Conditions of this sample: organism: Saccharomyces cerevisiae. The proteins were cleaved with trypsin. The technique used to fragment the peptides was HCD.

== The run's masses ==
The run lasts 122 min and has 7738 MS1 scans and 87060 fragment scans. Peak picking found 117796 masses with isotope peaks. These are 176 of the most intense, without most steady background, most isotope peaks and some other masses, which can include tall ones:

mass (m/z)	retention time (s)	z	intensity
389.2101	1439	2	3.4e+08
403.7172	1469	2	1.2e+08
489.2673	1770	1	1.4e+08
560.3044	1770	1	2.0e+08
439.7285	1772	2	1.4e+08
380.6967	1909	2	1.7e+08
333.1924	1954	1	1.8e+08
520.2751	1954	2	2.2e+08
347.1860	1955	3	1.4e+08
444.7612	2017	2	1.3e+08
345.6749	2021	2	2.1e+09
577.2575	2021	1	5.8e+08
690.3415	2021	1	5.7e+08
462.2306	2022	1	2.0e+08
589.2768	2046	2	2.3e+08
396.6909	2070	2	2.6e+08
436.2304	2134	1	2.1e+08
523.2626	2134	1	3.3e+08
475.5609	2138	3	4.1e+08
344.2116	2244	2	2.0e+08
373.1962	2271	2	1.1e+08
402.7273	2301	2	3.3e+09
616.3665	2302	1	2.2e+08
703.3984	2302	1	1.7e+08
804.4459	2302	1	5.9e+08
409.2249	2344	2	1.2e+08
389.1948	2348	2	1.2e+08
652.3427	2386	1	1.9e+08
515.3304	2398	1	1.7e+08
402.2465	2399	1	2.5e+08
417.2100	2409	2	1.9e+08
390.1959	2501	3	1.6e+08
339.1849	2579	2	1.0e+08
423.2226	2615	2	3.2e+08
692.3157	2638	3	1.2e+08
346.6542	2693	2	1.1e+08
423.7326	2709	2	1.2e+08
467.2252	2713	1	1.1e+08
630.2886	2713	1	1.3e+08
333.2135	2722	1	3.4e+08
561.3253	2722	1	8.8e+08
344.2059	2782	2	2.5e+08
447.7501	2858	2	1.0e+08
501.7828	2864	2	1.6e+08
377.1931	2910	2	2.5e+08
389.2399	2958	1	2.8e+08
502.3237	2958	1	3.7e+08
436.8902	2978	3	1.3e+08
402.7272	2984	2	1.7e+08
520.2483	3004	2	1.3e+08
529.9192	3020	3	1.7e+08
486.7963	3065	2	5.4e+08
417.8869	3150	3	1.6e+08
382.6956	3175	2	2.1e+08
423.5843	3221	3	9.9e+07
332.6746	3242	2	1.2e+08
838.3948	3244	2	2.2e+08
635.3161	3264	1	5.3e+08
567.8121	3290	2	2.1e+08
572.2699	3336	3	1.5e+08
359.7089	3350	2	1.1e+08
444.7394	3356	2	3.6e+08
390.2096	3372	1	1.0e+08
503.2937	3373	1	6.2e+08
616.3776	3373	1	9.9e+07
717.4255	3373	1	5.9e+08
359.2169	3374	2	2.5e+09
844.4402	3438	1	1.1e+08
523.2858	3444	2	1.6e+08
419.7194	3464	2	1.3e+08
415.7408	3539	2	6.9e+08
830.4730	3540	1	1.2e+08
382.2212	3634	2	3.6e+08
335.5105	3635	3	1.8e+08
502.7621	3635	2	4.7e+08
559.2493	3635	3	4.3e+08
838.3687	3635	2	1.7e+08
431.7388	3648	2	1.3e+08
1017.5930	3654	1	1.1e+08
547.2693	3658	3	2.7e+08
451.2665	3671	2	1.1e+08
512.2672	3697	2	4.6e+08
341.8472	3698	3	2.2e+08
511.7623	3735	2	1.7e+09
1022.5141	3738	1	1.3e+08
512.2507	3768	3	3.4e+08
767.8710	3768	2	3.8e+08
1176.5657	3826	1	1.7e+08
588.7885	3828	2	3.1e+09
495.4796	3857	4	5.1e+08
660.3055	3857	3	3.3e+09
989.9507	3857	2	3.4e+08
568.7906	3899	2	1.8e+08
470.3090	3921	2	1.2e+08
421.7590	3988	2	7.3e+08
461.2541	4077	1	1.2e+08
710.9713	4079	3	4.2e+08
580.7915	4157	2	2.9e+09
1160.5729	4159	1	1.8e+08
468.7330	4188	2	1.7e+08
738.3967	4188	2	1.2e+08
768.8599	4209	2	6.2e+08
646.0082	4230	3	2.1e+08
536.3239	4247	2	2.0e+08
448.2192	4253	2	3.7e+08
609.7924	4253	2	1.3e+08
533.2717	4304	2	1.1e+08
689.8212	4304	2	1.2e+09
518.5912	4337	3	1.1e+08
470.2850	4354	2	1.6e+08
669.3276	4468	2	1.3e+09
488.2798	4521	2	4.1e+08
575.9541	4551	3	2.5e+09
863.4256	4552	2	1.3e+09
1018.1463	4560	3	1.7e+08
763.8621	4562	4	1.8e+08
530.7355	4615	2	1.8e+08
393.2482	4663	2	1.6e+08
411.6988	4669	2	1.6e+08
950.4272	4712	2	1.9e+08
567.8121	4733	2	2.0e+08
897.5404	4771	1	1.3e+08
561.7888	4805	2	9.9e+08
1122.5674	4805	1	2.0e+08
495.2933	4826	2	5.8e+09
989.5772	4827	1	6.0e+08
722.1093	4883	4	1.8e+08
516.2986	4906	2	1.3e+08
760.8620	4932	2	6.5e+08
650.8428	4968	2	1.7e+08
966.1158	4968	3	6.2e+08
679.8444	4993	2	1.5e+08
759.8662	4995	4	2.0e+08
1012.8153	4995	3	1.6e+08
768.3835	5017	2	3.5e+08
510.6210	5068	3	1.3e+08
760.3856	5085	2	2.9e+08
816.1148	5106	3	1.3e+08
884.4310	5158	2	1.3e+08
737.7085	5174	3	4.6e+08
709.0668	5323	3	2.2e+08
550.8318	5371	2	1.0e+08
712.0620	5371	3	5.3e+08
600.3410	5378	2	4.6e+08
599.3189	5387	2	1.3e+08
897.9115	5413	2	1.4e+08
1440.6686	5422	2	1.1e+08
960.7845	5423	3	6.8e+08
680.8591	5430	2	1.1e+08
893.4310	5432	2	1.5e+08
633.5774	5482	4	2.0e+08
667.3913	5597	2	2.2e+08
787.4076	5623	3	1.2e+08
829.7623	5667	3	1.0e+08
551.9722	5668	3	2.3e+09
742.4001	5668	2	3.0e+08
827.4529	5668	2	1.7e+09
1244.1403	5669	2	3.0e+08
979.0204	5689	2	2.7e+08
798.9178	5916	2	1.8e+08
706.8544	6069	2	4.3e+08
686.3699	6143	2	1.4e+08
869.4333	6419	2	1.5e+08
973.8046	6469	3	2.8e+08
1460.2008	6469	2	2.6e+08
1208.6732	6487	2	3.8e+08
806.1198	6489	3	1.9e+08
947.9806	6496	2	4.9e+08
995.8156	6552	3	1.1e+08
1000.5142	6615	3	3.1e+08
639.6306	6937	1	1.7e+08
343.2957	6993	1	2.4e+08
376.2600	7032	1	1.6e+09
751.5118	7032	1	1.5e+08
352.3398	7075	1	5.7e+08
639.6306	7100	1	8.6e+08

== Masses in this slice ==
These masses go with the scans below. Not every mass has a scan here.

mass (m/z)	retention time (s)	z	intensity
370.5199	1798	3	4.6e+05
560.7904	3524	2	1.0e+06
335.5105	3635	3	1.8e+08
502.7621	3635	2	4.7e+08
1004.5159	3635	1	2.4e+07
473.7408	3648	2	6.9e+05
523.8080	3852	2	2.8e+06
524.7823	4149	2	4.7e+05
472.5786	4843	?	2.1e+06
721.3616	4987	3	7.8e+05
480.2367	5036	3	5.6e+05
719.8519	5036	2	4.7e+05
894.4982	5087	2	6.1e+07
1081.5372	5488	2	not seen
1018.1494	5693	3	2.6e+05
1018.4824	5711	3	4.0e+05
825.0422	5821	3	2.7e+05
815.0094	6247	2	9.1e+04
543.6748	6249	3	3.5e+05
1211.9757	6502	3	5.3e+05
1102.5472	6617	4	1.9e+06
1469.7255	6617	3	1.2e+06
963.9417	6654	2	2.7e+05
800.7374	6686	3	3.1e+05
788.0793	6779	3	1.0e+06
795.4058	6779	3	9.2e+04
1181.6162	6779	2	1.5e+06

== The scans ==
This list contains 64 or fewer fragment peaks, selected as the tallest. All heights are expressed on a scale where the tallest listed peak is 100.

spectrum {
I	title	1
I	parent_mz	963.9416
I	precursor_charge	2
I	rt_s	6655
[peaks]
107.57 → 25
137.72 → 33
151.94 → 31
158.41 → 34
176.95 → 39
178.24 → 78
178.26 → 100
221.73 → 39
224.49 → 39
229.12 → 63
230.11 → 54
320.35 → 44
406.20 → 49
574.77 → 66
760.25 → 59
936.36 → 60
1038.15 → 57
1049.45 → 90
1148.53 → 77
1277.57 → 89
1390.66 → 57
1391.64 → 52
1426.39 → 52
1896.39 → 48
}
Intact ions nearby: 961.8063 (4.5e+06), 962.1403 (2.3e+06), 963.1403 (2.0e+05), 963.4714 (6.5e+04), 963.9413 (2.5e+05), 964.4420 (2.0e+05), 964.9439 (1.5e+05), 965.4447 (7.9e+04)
Interpreted peaks: y4+ = 406.20 | b8+ = 936.36 | b9+ +L = 1049.45 | b10+ +V = 1148.53 | b10++ = 574.77 | b11+ +E = 1277.57 | b12+ +L = 1390.66
Call: HDEDPVNELVELMTQSA
Conf.: highly likely

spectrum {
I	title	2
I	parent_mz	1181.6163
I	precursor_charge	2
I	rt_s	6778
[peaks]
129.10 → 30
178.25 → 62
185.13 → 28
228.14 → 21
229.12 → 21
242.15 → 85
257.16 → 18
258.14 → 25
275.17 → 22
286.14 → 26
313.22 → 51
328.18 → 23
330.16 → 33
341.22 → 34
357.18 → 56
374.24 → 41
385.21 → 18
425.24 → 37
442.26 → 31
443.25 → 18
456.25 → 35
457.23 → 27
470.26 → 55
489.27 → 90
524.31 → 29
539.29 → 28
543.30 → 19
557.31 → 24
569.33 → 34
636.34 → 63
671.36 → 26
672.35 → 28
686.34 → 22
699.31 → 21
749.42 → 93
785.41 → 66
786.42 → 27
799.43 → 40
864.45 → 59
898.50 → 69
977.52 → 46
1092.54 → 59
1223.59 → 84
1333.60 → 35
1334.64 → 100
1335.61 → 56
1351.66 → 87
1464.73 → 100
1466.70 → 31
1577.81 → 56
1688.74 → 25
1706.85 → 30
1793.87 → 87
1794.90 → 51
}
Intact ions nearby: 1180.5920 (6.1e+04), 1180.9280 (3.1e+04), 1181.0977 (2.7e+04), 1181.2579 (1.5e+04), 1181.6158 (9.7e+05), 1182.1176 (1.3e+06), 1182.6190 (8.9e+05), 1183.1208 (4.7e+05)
Interpreted peaks: y2+ +QK = 275.17 | y3+ +V = 374.24 | y4+ +D = 489.27 | y5+ +F = 636.34 | y6+ +L = 749.42 | y7+ +D = 864.45 | y8+ +L = 977.52 | y9+ +D = 1092.54 | y10+ +M = 1223.59 | y11+ +Q = 1351.66 | y12+ +I = 1464.73 | y13+ +L = 1577.81 | y14+ +E = 1706.85 | y15+ +S = 1793.87 | b2+ +LA = 185.13 | b3+ +G = 242.15 | b4+ +V = 341.22 | b5+ +E = 470.26 | b6+ +V = 569.33 | b8+ +SE = 785.41 | b9+ +L = 898.50 | y1-H2O+ = 129.10 | y2-NH3+ = 258.14 | y11-NH3+ = 1334.64 | a4+ = 313.22 | int(VQ) = 228.14 | int(VE) = 229.12 | int(SELI) = 443.25 | int(DLDL) = 457.23
Call: LAGVEVSELIQMDLDLFDVQK
Conf.: almost certain

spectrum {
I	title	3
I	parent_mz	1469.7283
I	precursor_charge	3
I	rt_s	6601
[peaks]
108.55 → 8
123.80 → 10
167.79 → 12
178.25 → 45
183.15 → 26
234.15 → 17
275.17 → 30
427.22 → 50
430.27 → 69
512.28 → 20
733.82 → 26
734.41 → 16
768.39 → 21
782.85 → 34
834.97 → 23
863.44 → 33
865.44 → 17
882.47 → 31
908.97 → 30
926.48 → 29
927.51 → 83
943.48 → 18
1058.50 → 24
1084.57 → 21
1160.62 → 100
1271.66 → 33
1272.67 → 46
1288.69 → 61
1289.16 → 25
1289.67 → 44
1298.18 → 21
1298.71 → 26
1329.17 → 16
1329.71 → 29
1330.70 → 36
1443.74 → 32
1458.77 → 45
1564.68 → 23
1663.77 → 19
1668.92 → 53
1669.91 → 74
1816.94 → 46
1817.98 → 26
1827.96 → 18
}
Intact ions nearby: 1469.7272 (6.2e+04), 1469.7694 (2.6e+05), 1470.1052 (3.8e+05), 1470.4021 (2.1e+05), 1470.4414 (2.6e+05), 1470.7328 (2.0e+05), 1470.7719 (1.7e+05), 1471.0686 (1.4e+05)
Interpreted peaks: y2+ +SK = 234.15 | y4+ +PV = 430.27 | y9+ = 927.51 | y12+ +PFT = 1272.67 | y13+ +G = 1329.71 | y14+ +N = 1443.74 | y17+ +PYI = 1816.94 | y17++ = 908.97 | b10+ = 1058.50 | b14+ = 1564.68 | b14++ = 782.85 | b15+ +V = 1663.77 | int(TPDL) = 427.22
Call: DLLSADKDAEYDEVVEIDLNTLEPYINGPFTPDLATPVSK
Conf.: highly likely

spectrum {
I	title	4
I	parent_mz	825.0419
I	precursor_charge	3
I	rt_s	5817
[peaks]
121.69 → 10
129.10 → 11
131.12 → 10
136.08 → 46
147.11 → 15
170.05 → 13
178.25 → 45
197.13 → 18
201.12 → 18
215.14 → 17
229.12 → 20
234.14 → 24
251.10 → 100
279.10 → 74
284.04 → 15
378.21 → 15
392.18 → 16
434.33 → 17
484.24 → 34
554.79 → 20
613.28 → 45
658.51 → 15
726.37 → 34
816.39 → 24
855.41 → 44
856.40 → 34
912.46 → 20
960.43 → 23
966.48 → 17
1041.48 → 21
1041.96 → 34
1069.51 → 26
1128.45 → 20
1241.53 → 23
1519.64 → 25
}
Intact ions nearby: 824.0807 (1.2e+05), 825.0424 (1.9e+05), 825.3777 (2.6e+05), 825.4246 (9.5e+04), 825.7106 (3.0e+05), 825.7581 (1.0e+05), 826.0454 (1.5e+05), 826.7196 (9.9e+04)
Interpreted peaks: y1+ +K = 147.11 | y2+ +S = 234.14 | y4+ +SY = 484.24 | y5+ +E = 613.28 | y6+ +I = 726.37 | y7+ +E = 855.41 | y9+ +DV = 1069.51 | y17++ = 1041.48 | b2+ +DY = 279.10 | b3+ +L = 392.18 | b10+ = 1241.53 | b12+ +YD = 1519.64 | y1-H2O+ = 129.10 | a2+ = 251.10 | int(TL-H2O) = 197.13 | int(VE-CO) = 201.12 | int(TL) = 215.14 | int(VE) = 229.12 | imm(Y) = 136.08
Call: DYLYTLHDYGYDVEIESYSK
Conf.: almost certain

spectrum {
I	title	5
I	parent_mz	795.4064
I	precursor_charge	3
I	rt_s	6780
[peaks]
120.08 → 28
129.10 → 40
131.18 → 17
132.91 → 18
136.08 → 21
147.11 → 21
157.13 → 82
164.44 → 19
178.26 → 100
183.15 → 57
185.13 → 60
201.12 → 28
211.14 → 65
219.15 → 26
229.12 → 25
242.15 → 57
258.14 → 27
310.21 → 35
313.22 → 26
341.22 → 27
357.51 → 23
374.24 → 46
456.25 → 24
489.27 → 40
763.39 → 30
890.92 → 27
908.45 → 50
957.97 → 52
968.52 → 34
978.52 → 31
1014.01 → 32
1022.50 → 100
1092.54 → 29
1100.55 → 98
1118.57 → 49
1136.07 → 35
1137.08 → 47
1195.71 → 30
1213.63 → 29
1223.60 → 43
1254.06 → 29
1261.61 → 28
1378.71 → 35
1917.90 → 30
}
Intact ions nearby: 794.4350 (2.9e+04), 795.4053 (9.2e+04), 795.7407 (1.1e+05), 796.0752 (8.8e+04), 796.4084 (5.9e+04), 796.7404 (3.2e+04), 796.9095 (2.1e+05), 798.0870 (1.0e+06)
Against scan 2, this peptide measures about 21.98 Da heavier. Recurring here: that scan's b2+, b3+, b4+, y3+, y4+, y9+ and y10+.
Interpreted peaks: y1+ +K = 147.11 | y3+ +VQ = 374.24 | y4+ +D = 489.27 | y9+ = 1092.54 | y10+ +M = 1223.60 | y15++ = 908.45 | y16++ +V = 957.97 | y17++ +E = 1022.50 | y19++ +GV = 1100.55 | y20++ +A = 1136.07 | b2+ +LA = 185.13 | b3+ +G = 242.15 | b4+ +V = 341.22 | y1-H2O+ = 129.10 | y2-NH3+ = 258.14 | a2+ = 157.13 | a4+ = 313.22 | int(VE-CO) = 201.12 | int(VE) = 229.12 | imm(F) = 120.08
Call: LAGVEVSELIQMDLDLFDVQK + a sodium ion in place of a proton (+21.982 Da) (site open)
Conf.: highly likely

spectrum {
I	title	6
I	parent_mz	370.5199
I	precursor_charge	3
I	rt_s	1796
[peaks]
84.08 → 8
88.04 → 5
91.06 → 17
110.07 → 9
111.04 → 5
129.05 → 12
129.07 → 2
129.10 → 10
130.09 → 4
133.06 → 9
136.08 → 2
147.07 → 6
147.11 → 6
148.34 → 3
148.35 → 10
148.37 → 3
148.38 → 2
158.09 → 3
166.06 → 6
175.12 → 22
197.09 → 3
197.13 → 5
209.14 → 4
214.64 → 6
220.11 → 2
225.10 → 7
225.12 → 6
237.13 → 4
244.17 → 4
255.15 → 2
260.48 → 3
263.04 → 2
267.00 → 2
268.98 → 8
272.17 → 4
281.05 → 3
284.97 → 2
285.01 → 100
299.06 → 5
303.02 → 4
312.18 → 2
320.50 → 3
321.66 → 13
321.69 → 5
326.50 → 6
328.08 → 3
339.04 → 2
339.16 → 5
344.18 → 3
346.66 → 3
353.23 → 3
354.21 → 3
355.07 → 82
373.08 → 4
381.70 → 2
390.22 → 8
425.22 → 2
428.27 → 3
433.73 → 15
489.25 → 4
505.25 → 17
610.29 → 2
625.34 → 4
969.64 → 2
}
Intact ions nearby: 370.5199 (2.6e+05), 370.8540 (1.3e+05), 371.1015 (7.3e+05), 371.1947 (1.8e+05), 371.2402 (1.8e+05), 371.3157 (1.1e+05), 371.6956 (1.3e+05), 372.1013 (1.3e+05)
Interpreted peaks: y1+ +R = 175.12 | y2+ +P = 272.17 | y3+ +R = 428.27 | y3++ = 214.64 | y6++ +HVD = 390.22 | y6+++ = 260.48 | y7++ +S = 433.73 | y1-NH3+ = 158.09 | y2-NH3+ = 255.15 | y5-NH3+ = 625.34 | y6-NH3++ = 381.70 | y7-NH3++ = 425.22 | y8-NH3++ = 489.25 | a1+ = 88.04 | imm(H) = 110.07
Call: DQSHVDRPR
Conf.: almost certain

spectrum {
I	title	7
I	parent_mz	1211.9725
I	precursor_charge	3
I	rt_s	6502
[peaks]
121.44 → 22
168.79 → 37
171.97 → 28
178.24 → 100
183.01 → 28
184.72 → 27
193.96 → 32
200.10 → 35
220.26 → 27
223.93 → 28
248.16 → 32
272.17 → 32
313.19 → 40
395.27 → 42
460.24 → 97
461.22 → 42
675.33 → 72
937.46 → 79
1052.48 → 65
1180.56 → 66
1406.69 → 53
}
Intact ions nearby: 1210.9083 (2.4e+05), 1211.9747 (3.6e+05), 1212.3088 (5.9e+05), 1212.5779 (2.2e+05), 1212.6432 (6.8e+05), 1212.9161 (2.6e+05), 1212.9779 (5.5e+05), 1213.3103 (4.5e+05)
Interpreted peaks: y2+ +TK = 248.16 | y4+ +PD = 460.24 | y6+ +TN = 675.33 | y8+ +YV = 937.46 | y9+ +D = 1052.48 | b3+ +AGA = 200.10 | b4+ +L = 313.19
Call: AGALLGIGISASGVHDGEVEPALLLLQDYVTNPDTK
Conf.: highly likely

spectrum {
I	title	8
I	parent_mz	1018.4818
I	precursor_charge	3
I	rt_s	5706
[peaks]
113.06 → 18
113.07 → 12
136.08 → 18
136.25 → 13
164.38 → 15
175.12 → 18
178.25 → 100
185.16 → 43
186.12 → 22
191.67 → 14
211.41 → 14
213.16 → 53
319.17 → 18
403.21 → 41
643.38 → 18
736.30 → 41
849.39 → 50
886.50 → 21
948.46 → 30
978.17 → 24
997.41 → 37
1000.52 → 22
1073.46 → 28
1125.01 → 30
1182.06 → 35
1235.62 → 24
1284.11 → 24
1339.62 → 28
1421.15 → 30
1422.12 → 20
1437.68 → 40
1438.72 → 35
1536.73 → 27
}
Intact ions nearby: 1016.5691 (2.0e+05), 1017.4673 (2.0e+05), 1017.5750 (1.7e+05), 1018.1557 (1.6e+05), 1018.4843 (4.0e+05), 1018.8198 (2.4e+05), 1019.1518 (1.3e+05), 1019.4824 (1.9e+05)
Interpreted peaks: y1+ +R = 175.12 | y3+ +NN = 403.21 | y6+ +SMD = 736.30 | y7+ +L = 849.39 | y8+ +V = 948.46 | y11+ +TSV = 1235.62 | y13+ +SD = 1437.68 | y14+ +V = 1536.73 | y20++ = 1125.01 | b2+ +VL = 213.16 | a2+ = 185.16 | imm(Y) = 136.08
Call: VLYDAELSQMQTHVSDTSVVLSMDNNR with an M+1 precursor
Conf.: about even
Not ruled out: VLYDAELSQMQ[Deamidated]THVSDTSVVLSMDNNR [less likely]; VLYDAELSQ[Deamidated]MQTHVSDTSVVLSMDNNR [less likely]

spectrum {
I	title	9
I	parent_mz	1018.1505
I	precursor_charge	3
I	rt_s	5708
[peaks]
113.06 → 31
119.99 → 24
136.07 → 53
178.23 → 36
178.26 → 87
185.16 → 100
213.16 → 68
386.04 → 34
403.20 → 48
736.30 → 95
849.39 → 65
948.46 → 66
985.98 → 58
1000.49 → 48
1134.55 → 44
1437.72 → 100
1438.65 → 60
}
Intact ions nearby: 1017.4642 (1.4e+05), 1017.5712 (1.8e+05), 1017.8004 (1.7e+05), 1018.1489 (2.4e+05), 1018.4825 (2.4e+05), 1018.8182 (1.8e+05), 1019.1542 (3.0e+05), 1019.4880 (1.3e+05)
Interpreted peaks: y3+ +NNR = 403.20 | y6+ +SMD = 736.30 | y7+ +L = 849.39 | y8+ +V = 948.46 | y10+ +SV = 1134.55 | b2+ +VL = 213.16 | a2+ = 185.16 | imm(Y) = 136.07
Call: VLYDAELSQMQTHVSDTSVVLSMDNNR
Conf.: about even

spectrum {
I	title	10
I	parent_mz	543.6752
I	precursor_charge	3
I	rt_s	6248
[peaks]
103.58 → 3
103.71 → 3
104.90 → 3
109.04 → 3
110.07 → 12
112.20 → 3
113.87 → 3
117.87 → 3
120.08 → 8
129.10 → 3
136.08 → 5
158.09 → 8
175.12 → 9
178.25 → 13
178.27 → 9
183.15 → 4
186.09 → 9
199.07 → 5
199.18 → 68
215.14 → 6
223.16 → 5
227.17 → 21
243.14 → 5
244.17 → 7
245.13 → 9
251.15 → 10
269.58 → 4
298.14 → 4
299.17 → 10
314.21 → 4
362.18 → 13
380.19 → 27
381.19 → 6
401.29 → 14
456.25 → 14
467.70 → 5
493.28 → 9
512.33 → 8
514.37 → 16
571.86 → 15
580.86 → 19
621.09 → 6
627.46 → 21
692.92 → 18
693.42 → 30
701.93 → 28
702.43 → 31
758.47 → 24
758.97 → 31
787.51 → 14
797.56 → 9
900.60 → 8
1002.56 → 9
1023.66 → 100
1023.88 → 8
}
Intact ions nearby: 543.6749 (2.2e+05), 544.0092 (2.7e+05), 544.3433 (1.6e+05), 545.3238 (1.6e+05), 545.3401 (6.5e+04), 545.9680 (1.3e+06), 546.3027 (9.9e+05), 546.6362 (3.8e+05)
Interpreted peaks: y1+ +R = 175.12 | y3+ +LI = 401.29 | y4+ +I = 514.37 | y5+ +I = 627.46 | y7+ +AV = 797.56 | y9+ +PE = 1023.66 | y9++ = 512.33 | y10++ +H = 580.86 | y12++ +EI = 701.93 | y13++ +I = 758.47 | b2+ +LI = 227.17 | b9+ = 1002.56 | y1-NH3+ = 158.09 | y10-H2O++ = 571.86 | y12-H2O++ = 692.92 | y12-NH3++ = 693.42 | a2+ = 199.18 | int(IE-CO) = 215.14 | int(IH-CO) = 223.16 | int(IE) = 243.14 | int(IH) = 251.15 | int(PEA) = 298.14 | int(EIH-H2O) = 362.18 | int(EIH) = 380.19 | int(IEIH) = 493.28 | imm(H) = 110.07 | y12++ iso1 = 702.43 | y13++ iso1 = 758.97
Call: LIEIHPEAVIILIR
Conf.: almost certain

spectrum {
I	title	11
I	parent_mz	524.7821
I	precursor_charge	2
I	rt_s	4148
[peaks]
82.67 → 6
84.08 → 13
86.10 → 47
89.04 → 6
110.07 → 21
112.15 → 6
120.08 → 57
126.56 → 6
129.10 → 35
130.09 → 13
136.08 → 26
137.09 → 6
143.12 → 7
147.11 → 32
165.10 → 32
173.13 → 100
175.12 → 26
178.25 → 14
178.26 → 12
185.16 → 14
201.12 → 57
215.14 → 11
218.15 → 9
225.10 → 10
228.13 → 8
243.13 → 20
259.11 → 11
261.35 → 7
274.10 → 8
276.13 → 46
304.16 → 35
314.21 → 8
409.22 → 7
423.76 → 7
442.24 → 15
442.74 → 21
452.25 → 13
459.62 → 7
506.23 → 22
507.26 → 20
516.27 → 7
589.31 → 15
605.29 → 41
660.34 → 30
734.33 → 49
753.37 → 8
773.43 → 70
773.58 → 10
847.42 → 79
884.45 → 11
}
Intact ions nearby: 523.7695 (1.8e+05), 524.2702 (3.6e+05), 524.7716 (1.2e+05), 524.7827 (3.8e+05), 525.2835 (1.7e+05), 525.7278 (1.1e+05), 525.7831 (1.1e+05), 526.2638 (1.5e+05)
Interpreted peaks: y1+ +K = 147.11 | y2+ +A = 218.15 | y4+ +SF = 452.25 | y5+ +H = 589.31 | y6+ +A = 660.34 | y7+ +L = 773.43 | b2+ +FQ = 276.13 | y1-H2O+ = 129.10 | y1-NH3+ = 130.09 | y2-NH3+ = 201.12 | y8-NH3++ = 442.74 | b2-NH3+ = 259.11 | b4-H2O+ = 442.24 | int(HS) = 225.10 | int(LAHS) = 409.22 | imm(K-NH3) = 84.08 | imm(L/I) = 86.10 | imm(H) = 110.07 | imm(F) = 120.08
Call: FQLAHSFAK
Conf.: almost certain

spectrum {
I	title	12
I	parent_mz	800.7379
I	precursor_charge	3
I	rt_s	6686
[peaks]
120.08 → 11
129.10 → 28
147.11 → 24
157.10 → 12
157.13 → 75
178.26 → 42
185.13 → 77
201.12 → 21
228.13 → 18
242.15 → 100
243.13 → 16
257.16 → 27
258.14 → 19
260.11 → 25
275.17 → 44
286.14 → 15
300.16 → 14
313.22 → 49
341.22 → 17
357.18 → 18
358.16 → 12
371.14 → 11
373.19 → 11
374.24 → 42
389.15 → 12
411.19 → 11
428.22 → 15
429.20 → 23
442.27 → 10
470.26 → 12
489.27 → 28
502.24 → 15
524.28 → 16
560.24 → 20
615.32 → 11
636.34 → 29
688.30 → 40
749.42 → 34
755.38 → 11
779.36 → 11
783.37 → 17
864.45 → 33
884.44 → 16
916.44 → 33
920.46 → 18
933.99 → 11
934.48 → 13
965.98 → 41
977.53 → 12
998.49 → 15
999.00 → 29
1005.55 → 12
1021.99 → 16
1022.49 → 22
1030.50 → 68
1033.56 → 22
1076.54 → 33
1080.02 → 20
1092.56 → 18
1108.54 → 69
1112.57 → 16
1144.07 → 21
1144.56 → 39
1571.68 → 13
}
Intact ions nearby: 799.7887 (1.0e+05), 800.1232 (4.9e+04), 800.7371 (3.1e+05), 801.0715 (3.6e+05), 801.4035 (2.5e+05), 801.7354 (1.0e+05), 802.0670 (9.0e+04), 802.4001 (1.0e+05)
Relative to scan 5, the neutral mass is about 15.99 Da heavier. Shared peaks include scan 5's b2+, b3+, b4+, y1+, y3+, y4+ and y9+. Moved by the same mass, divided by the ion's charge: that scan's y15++ to 916.44, y16++ to 965.98, y17++ to 1030.50, y19++ to 1108.54, y20++ to 1144.07.
Interpreted peaks: y1+ +K = 147.11 | y2+ +Q = 275.17 | y3+ +V = 374.24 | y4+ +D = 489.27 | y5+ +F = 636.34 | y6+ +L = 749.42 | y7+ +D = 864.45 | y8+ +L = 977.53 | y9+ +D = 1092.56 | y15++ = 916.44 | y16++ +V = 965.98 | y17++ +E = 1030.50 | y18++ +V = 1080.02 | y19++ +G = 1108.54 | y20++ +A = 1144.07 | b2+ +LA = 185.13 | b3+ +G = 242.15 | b4+ +V = 341.22 | b5+ +E = 470.26 | b9+ = 920.46 | b10+ +I = 1033.56 | y1-H2O+ = 129.10 | y2-H2O+ = 257.16 | y2-NH3+ = 258.14 | y17-CH4SO++ = 998.49 | y17-NH3++ = 1021.99 | a2+ = 157.13 | a4+ = 313.22 | a5+ = 442.27 | a10+ = 1005.55 | int(GV) = 157.10 | int(VQ) = 228.13 | int(GVE) = 286.14 | int(AGVE) = 357.18 | imm(F) = 120.08 | y17-CH4SO++ iso1 = 999.00 | y17-NH3++ iso1 = 1022.49
Call: LAGVEVSELIQM[Oxidation]DLDLFDVQK plus a sodium ion in place of a proton (+21.982 Da), site not determined
Conf.: highly likely

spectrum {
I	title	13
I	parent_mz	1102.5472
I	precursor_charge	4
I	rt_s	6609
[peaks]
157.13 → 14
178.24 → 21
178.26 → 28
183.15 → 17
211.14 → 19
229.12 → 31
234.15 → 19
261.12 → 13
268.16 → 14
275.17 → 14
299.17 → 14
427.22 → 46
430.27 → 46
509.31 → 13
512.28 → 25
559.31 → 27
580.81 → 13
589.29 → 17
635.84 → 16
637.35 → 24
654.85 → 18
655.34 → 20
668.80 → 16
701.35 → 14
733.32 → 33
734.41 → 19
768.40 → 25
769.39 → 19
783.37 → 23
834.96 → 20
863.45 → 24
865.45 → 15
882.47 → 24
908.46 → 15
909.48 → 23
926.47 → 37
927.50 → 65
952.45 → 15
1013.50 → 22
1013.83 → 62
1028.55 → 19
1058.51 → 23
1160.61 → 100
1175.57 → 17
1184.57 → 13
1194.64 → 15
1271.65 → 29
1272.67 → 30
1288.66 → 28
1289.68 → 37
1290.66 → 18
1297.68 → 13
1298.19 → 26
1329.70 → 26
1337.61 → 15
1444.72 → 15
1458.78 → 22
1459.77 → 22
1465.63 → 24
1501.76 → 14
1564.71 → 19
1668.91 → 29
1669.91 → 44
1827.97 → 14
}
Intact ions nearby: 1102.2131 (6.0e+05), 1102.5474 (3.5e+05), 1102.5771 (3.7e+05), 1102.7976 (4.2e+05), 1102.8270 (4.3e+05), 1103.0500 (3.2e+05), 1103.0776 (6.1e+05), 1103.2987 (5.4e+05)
Same neutral mass as scan 3, in a different charge state and at about the same time. Shared peaks include that scan's b10+, b14+, y2+, y4+, y9+, y12+ and y13+.
Interpreted peaks: y2+ +SK = 234.15 | y4+ +PV = 430.27 | y9+ = 927.50 | y10+ +T = 1028.55 | y12+ +PF = 1272.67 | y13+ +G = 1329.70 | b2+ +DL = 229.12 | b10+ = 1058.51 | b12++ +YD = 668.80 | b13+ +E = 1465.63 | b13++ = 733.32 | b14+ +V = 1564.71 | int(TPDL) = 427.22
Call: DLLSADKDAEYDEVVEIDLNTLEPYINGPFTPDLATPVSK
Conf.: highly likely

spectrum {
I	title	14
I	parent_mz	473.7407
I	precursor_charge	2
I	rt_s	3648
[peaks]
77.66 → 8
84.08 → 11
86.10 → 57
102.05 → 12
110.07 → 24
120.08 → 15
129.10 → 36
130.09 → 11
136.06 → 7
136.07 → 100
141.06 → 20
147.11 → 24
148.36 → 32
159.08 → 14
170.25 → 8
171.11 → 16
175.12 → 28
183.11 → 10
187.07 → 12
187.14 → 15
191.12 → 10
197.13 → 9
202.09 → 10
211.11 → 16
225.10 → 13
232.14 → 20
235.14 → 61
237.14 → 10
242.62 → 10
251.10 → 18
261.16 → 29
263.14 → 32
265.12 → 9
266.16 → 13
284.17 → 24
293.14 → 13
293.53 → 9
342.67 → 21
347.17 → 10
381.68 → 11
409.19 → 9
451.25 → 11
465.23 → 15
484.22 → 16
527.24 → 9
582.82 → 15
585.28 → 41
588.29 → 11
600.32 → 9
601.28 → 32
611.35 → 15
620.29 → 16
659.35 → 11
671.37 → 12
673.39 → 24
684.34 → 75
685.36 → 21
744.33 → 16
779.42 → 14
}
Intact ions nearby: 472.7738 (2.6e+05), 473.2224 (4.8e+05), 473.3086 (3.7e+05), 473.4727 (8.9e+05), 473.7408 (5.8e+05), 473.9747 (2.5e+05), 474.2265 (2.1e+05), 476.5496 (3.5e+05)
Interpreted peaks: y1+ +R = 175.12 | y2+ +G = 232.14 | y3+ +D = 347.17 | y4+ +H = 484.22 | y4++ = 242.62 | y5+ +T = 585.28 | y5++ = 293.14 | y6+ +V = 684.34 | y6++ = 342.67 | b2+ +YV = 263.14 | b5+ +VTH = 600.32 | a2+ = 235.14 | prec-NH3++ = 465.23 | imm(H) = 110.07 | imm(Y) = 136.07
Call: YVVTHDGR
Conf.: almost certain

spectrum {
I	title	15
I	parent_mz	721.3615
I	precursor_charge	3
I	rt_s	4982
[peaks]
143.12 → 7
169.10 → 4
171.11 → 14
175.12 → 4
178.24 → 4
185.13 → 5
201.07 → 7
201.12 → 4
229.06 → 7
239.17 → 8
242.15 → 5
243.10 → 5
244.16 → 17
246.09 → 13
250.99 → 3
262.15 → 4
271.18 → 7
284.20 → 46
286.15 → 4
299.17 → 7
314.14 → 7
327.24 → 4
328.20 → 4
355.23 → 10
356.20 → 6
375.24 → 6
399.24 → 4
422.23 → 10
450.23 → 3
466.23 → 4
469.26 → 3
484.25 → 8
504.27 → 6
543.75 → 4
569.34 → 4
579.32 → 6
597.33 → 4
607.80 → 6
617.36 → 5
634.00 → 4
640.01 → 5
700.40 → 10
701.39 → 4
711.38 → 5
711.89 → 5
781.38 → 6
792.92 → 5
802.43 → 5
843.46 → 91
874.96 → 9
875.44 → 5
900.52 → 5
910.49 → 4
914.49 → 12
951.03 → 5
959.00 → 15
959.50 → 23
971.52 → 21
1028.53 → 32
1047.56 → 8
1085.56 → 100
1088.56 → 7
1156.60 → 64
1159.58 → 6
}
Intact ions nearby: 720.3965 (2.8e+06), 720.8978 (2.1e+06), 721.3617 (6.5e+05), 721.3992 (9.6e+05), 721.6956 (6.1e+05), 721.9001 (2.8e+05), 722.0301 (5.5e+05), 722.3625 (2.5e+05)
Interpreted peaks: y2+ +PK = 244.16 | y7+ = 700.40 | y9+ +SI = 900.52 | y10+ +F = 1047.56 | y16++ = 874.96 | y17++ +A = 910.49 | y18++ +P = 959.00 | b2+ +MN = 246.09 | b2-NH3+ = 229.06 | y18++ iso1 = 959.50
Call: MNPAFQTSHTFSIGSQALPK
Conf.: more likely than not

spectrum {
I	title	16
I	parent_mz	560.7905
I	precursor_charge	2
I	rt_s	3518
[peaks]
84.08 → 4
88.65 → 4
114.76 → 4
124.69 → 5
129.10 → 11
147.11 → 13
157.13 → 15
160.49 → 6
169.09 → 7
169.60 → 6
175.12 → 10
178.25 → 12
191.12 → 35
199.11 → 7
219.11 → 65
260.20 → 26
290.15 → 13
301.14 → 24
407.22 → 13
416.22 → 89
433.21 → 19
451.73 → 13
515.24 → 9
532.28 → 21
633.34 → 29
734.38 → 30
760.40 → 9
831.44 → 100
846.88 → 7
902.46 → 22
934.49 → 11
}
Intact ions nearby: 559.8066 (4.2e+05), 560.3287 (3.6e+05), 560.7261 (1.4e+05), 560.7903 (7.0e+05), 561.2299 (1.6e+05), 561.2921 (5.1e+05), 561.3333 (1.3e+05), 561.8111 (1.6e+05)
Interpreted peaks: y4+ = 433.21 | y5+ +V = 532.28 | y6+ +T = 633.34 | y7+ +T = 734.38 | y8+ +P = 831.44 | y8++ = 416.22 | y9+ +A = 902.46 | y9++ = 451.73 | b2+ +AF = 219.11 | b3+ +A = 290.15 | y8-H2O++ = 407.22 | a2+ = 191.12 | int(PT) = 199.11
Call: AFAPTTVNSGR
Conf.: almost certain

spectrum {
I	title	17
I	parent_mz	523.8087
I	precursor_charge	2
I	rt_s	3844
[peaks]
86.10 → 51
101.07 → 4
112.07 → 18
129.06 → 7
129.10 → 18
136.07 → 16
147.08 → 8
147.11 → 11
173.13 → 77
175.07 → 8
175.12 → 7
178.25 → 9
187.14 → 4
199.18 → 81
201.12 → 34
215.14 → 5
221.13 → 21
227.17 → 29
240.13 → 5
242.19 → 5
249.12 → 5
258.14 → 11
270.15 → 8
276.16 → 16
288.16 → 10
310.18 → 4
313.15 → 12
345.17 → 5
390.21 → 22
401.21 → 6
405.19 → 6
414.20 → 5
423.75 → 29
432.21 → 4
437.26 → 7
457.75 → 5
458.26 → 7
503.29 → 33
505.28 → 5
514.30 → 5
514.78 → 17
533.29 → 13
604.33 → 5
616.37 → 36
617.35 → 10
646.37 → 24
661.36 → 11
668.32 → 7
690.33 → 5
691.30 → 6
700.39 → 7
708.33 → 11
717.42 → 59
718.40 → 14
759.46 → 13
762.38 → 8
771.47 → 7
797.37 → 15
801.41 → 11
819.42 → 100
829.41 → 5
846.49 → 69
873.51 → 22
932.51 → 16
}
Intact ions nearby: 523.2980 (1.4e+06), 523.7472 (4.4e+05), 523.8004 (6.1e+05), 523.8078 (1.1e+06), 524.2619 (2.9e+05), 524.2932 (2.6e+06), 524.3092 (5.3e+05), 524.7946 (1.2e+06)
Interpreted peaks: y1+ +K = 147.11 | y2+ +E = 276.16 | y3+ +E = 405.19 | y4+ +K = 533.29 | y5+ +L = 646.37 | y6+ +I = 759.46 | y7+ +S = 846.49 | y7++ = 423.75 | b2+ +SL = 201.12 | b3+ +S = 288.16 | b7+ = 771.47 | y1-H2O+ = 129.10 | y2-H2O+ = 258.14 | b3-H2O+ = 270.15 | a2+ = 173.13 | imm(L/I) = 86.10
Call: SLSILKEEK
Conf.: almost certain

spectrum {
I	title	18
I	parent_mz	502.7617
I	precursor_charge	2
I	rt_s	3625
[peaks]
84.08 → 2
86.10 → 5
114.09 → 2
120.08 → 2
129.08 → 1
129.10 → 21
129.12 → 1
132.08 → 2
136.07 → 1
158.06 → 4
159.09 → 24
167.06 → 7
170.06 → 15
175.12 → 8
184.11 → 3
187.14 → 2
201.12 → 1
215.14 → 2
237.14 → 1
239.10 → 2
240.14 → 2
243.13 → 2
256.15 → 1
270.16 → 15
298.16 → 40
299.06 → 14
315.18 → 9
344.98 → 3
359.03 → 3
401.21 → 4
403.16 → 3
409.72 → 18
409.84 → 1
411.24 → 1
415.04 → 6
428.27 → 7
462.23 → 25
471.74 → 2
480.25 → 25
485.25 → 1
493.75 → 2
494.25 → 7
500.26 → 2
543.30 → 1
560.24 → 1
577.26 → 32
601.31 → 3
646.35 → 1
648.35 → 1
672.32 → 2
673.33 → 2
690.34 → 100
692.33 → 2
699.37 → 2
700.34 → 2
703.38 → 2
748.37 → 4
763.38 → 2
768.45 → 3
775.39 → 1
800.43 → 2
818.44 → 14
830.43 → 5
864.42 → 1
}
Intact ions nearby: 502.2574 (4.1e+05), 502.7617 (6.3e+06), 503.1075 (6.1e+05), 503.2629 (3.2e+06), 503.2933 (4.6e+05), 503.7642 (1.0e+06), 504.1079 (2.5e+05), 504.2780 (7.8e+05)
Interpreted peaks: y1+ +R = 175.12 | y4+ +GTE = 462.23 | y5+ +D = 577.26 | y6+ +I = 690.34 | y7+ +K = 818.44 | y7++ = 409.72 | b2+ +WK = 315.18 | b3+ +I = 428.27 | b4+ +D = 543.30 | y7-H2O+ = 800.43 | y7-NH3++ = 401.21 | b2-NH3+ = 298.16 | b3-NH3+ = 411.24 | prec-H2O++ = 493.75 | prec-NH3++ = 494.25 | imm(K-NH3) = 84.08 | imm(L/I) = 86.10 | imm(W) = 159.09
Call: WKIDGTER
Conf.: almost certain

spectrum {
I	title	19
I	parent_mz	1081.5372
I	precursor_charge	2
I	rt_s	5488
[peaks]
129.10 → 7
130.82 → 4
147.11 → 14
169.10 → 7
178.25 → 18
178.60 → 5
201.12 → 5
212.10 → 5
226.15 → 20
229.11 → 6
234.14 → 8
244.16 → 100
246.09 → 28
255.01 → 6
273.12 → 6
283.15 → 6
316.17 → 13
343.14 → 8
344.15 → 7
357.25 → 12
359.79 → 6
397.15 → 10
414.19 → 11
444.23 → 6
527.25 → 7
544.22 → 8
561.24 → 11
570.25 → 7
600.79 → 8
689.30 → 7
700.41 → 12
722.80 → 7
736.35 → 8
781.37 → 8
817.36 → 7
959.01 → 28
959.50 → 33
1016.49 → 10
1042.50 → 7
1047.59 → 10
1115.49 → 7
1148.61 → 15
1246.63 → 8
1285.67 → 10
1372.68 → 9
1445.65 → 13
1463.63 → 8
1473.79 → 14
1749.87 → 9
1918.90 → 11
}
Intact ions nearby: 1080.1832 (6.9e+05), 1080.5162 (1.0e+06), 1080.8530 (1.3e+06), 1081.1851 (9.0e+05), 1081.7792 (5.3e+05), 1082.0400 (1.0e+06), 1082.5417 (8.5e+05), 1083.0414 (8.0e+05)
Interpreted peaks: y1+ +K = 147.11 | y2+ +P = 244.16 | y3+ +L = 357.25 | y7+ = 700.41 | y10+ +FSI = 1047.59 | y11+ +T = 1148.61 | y12+ +H = 1285.67 | y14+ +TS = 1473.79 | y18++ = 959.01 | b2+ +MN = 246.09 | b3+ +P = 343.14 | b4+ +A = 414.19 | b5+ +F = 561.24 | b6+ +Q = 689.30 | b10+ = 1115.49 | b18+ = 1918.90 | y1-H2O+ = 129.10 | y2-H2O+ = 226.15 | b4-NH3+ = 397.15 | b5-NH3+ = 544.22 | b13-NH3+ = 1445.65 | int(PA) = 169.10 | int(SI) = 201.12 | int(PAF) = 316.17
Call: MNPAFQTSHTFSIGSQALPK
Conf.: almost certain

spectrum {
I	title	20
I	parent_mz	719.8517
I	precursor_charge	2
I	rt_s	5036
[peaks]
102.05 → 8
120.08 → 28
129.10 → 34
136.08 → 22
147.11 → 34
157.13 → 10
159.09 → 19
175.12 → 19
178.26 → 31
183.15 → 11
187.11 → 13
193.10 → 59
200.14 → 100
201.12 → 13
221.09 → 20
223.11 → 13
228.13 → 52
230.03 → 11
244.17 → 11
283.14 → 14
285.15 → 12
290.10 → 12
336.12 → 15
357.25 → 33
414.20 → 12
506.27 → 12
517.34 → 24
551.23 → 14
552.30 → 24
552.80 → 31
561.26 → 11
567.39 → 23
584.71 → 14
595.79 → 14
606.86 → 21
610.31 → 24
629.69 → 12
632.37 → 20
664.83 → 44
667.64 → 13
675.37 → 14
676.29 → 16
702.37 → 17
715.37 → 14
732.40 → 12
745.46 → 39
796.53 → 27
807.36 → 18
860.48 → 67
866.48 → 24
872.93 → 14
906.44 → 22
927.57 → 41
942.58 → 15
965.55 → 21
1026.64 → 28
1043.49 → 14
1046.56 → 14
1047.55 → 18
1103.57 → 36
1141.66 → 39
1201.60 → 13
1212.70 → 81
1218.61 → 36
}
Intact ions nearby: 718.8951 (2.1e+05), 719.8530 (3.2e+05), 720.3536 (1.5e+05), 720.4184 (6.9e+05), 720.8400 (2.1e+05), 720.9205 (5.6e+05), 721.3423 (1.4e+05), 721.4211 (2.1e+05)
Interpreted peaks: y1+ +K = 147.11 | y4+ +TLR = 517.34 | y5+ +D = 632.37 | y6+ +L = 745.46 | y7+ +D = 860.48 | y8+ +W = 1046.56 | y9+ +G = 1103.57 | y9++ = 552.30 | y10+ +D = 1218.61 | b2+ +GY = 221.09 | b3+ +D = 336.12 | y1-H2O+ = 129.10 | a2+ = 193.10 | imm(Y) = 136.08 | imm(W) = 159.09 | y9++ iso1 = 552.80
Call: GYDGWDLDTLRK
Conf.: almost certain
Likely co-fragmented peptide: NIADVMTKPLPIK [z=2] - b2+ = 228.13 | y3+ = 357.25 | b4+ = 414.20 | y5+ = 567.39 | y7+ = 796.53 | y8+ = 927.57 | y9+ = 1026.64 | y10+ = 1141.66 | y11+ = 1212.70

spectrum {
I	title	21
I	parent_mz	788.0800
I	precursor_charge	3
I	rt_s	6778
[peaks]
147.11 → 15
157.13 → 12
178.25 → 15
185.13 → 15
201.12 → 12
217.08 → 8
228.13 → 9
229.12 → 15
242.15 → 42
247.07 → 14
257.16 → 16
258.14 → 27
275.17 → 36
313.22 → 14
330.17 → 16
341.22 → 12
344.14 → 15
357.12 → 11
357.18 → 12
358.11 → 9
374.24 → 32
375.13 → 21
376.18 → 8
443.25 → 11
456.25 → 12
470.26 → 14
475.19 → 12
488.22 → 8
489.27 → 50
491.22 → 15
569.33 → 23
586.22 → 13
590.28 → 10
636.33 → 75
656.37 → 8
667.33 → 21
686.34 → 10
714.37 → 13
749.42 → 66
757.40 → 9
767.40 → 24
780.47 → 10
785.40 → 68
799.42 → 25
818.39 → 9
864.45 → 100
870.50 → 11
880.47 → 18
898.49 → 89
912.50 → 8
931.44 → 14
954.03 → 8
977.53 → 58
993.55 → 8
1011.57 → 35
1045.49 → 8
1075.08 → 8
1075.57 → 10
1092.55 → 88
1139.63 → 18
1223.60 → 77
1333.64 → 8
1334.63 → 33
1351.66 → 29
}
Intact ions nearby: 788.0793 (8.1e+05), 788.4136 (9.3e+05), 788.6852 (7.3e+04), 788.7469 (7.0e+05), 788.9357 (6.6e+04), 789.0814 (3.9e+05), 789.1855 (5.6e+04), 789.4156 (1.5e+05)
The same neutral mass as scan 2, in a different charge state and at about the same time. Shared peaks include scan 2's y4+, y5+, y6+, y7+, y8+, y9+, y10+ and y11+.
Interpreted peaks: y1+ +K = 147.11 | y2+ +Q = 275.17 | y3+ +V = 374.24 | y4+ +D = 489.27 | y5+ +F = 636.33 | y6+ +L = 749.42 | y7+ +D = 864.45 | y8+ +L = 977.53 | y9+ +D = 1092.55 | y10+ +M = 1223.60 | y11+ +Q = 1351.66 | b2+ +LA = 185.13 | b3+ +G = 242.15 | b4+ +V = 341.22 | b5+ +E = 470.26 | b6+ +V = 569.33 | b8+ +SE = 785.40 | b9+ +L = 898.49 | b10+ +I = 1011.57 | b11+ +Q = 1139.63 | y2-H2O+ = 257.16 | y2-NH3+ = 258.14 | y11-H2O+ = 1333.64 | y11-NH3+ = 1334.63 | y11-H2O++ = 667.33 | b8-H2O+ = 767.40 | b9-H2O+ = 880.47 | b10-H2O+ = 993.55 | a2+ = 157.13 | a4+ = 313.22 | a8+ = 757.40 | a9+ = 870.50 | int(VE-CO) = 201.12 | int(SE) = 217.08 | int(VQ) = 228.13 | int(VE) = 229.12 | int(MD) = 247.07 | int(SEL) = 330.17 | int(DLD) = 344.14 | int(AGVE) = 357.18 | int(QMD) = 375.13 | int(DLF) = 376.18 | int(SELI) = 443.25 | int(MDLD) = 475.19 | int(DLFD) = 491.22
Call: LAGVEVSELIQMDLDLFDVQK
Conf.: almost certain

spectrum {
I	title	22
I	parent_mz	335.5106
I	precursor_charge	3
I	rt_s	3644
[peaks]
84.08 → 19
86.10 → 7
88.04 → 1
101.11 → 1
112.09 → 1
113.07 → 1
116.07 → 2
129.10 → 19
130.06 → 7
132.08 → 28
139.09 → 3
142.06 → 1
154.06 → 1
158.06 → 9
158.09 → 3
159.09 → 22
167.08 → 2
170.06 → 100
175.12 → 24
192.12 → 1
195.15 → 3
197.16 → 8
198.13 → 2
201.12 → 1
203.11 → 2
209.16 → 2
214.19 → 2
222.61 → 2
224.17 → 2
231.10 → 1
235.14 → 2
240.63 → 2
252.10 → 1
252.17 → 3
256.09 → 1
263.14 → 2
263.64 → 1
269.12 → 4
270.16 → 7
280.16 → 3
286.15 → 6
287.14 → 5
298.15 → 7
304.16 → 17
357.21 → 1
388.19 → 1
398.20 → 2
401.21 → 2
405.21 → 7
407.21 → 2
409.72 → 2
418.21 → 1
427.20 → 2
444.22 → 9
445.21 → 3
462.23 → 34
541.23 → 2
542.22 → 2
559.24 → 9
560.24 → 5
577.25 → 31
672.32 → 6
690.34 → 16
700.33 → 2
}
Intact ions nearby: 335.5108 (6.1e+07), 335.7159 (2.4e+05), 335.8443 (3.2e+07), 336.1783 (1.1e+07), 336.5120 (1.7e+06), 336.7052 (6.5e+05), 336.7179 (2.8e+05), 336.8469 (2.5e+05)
The same neutral mass as scan 18, at another charge and at about the same time. Shared peaks include scan 18's y1+, y4+, y5+, y6+ and y7++.
Interpreted peaks: y1+ +R = 175.12 | y2+ +E = 304.16 | y3+ +T = 405.21 | y3++ = 203.11 | y4+ +G = 462.23 | y5+ +D = 577.25 | y6+ +I = 690.34 | y7++ +K = 409.72 | b2++ +WK = 158.09 | y2-H2O+ = 286.15 | y2-NH3+ = 287.14 | y4-H2O+ = 444.22 | y4-H2O++ = 222.61 | y5-H2O+ = 559.24 | y5-NH3+ = 560.24 | y6-H2O+ = 672.32 | y7-NH3++ = 401.21 | b2-NH3+ = 298.15 | b4-NH3++ = 263.64 | int(TE) = 231.10 | int(KID) = 357.21 | imm(K-NH3) = 84.08 | imm(L/I) = 86.10 | imm(D) = 88.04 | imm(K) = 101.11 | imm(R-NH3) = 112.09 | imm(W) = 159.09
Call: WKIDGTER
Conf.: almost certain

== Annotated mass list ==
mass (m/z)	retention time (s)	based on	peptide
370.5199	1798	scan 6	DQSHVDRPR
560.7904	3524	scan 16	AFAPTTVNSGR
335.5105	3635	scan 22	WKIDGTER
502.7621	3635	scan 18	WKIDGTER
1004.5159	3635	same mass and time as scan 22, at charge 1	WKIDGTER
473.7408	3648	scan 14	YVVTHDGR
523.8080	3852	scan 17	SLSILKEEK
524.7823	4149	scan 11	FQLAHSFAK
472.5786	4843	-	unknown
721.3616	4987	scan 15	MNPAFQTSHTFSIGSQALPK (uncertain)
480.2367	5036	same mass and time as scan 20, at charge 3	GYDGWDLDTLRK
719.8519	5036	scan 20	GYDGWDLDTLRK
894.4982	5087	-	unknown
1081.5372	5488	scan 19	MNPAFQTSHTFSIGSQALPK
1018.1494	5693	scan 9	VLYDAELSQMQTHVSDTSVVLSMDNNR (uncertain)
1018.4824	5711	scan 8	VLYDAELSQMQTHVSDTSVVLSMDNNR with an M+1 precursor (modification uncertain)
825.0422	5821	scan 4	DYLYTLHDYGYDVEIESYSK
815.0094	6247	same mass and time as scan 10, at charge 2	LIEIHPEAVIILIR
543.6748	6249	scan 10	LIEIHPEAVIILIR
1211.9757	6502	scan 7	AGALLGIGISASGVHDGEVEPALLLLQDYVTNPDTK
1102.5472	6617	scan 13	DLLSADKDAEYDEVVEIDLNTLEPYINGPFTPDLATPVSK
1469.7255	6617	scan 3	DLLSADKDAEYDEVVEIDLNTLEPYINGPFTPDLATPVSK
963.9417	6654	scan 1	HDEDPVNELVELMTQSA
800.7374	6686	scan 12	LAGVEVSELIQM[Oxidation]DLDLFDVQK with a sodium ion in place of a proton (+21.982 Da); the site is not settled
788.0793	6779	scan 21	LAGVEVSELIQMDLDLFDVQK
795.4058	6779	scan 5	LAGVEVSELIQMDLDLFDVQK with a sodium ion in place of a proton (+21.982 Da); the site is not settled
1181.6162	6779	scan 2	LAGVEVSELIQMDLDLFDVQK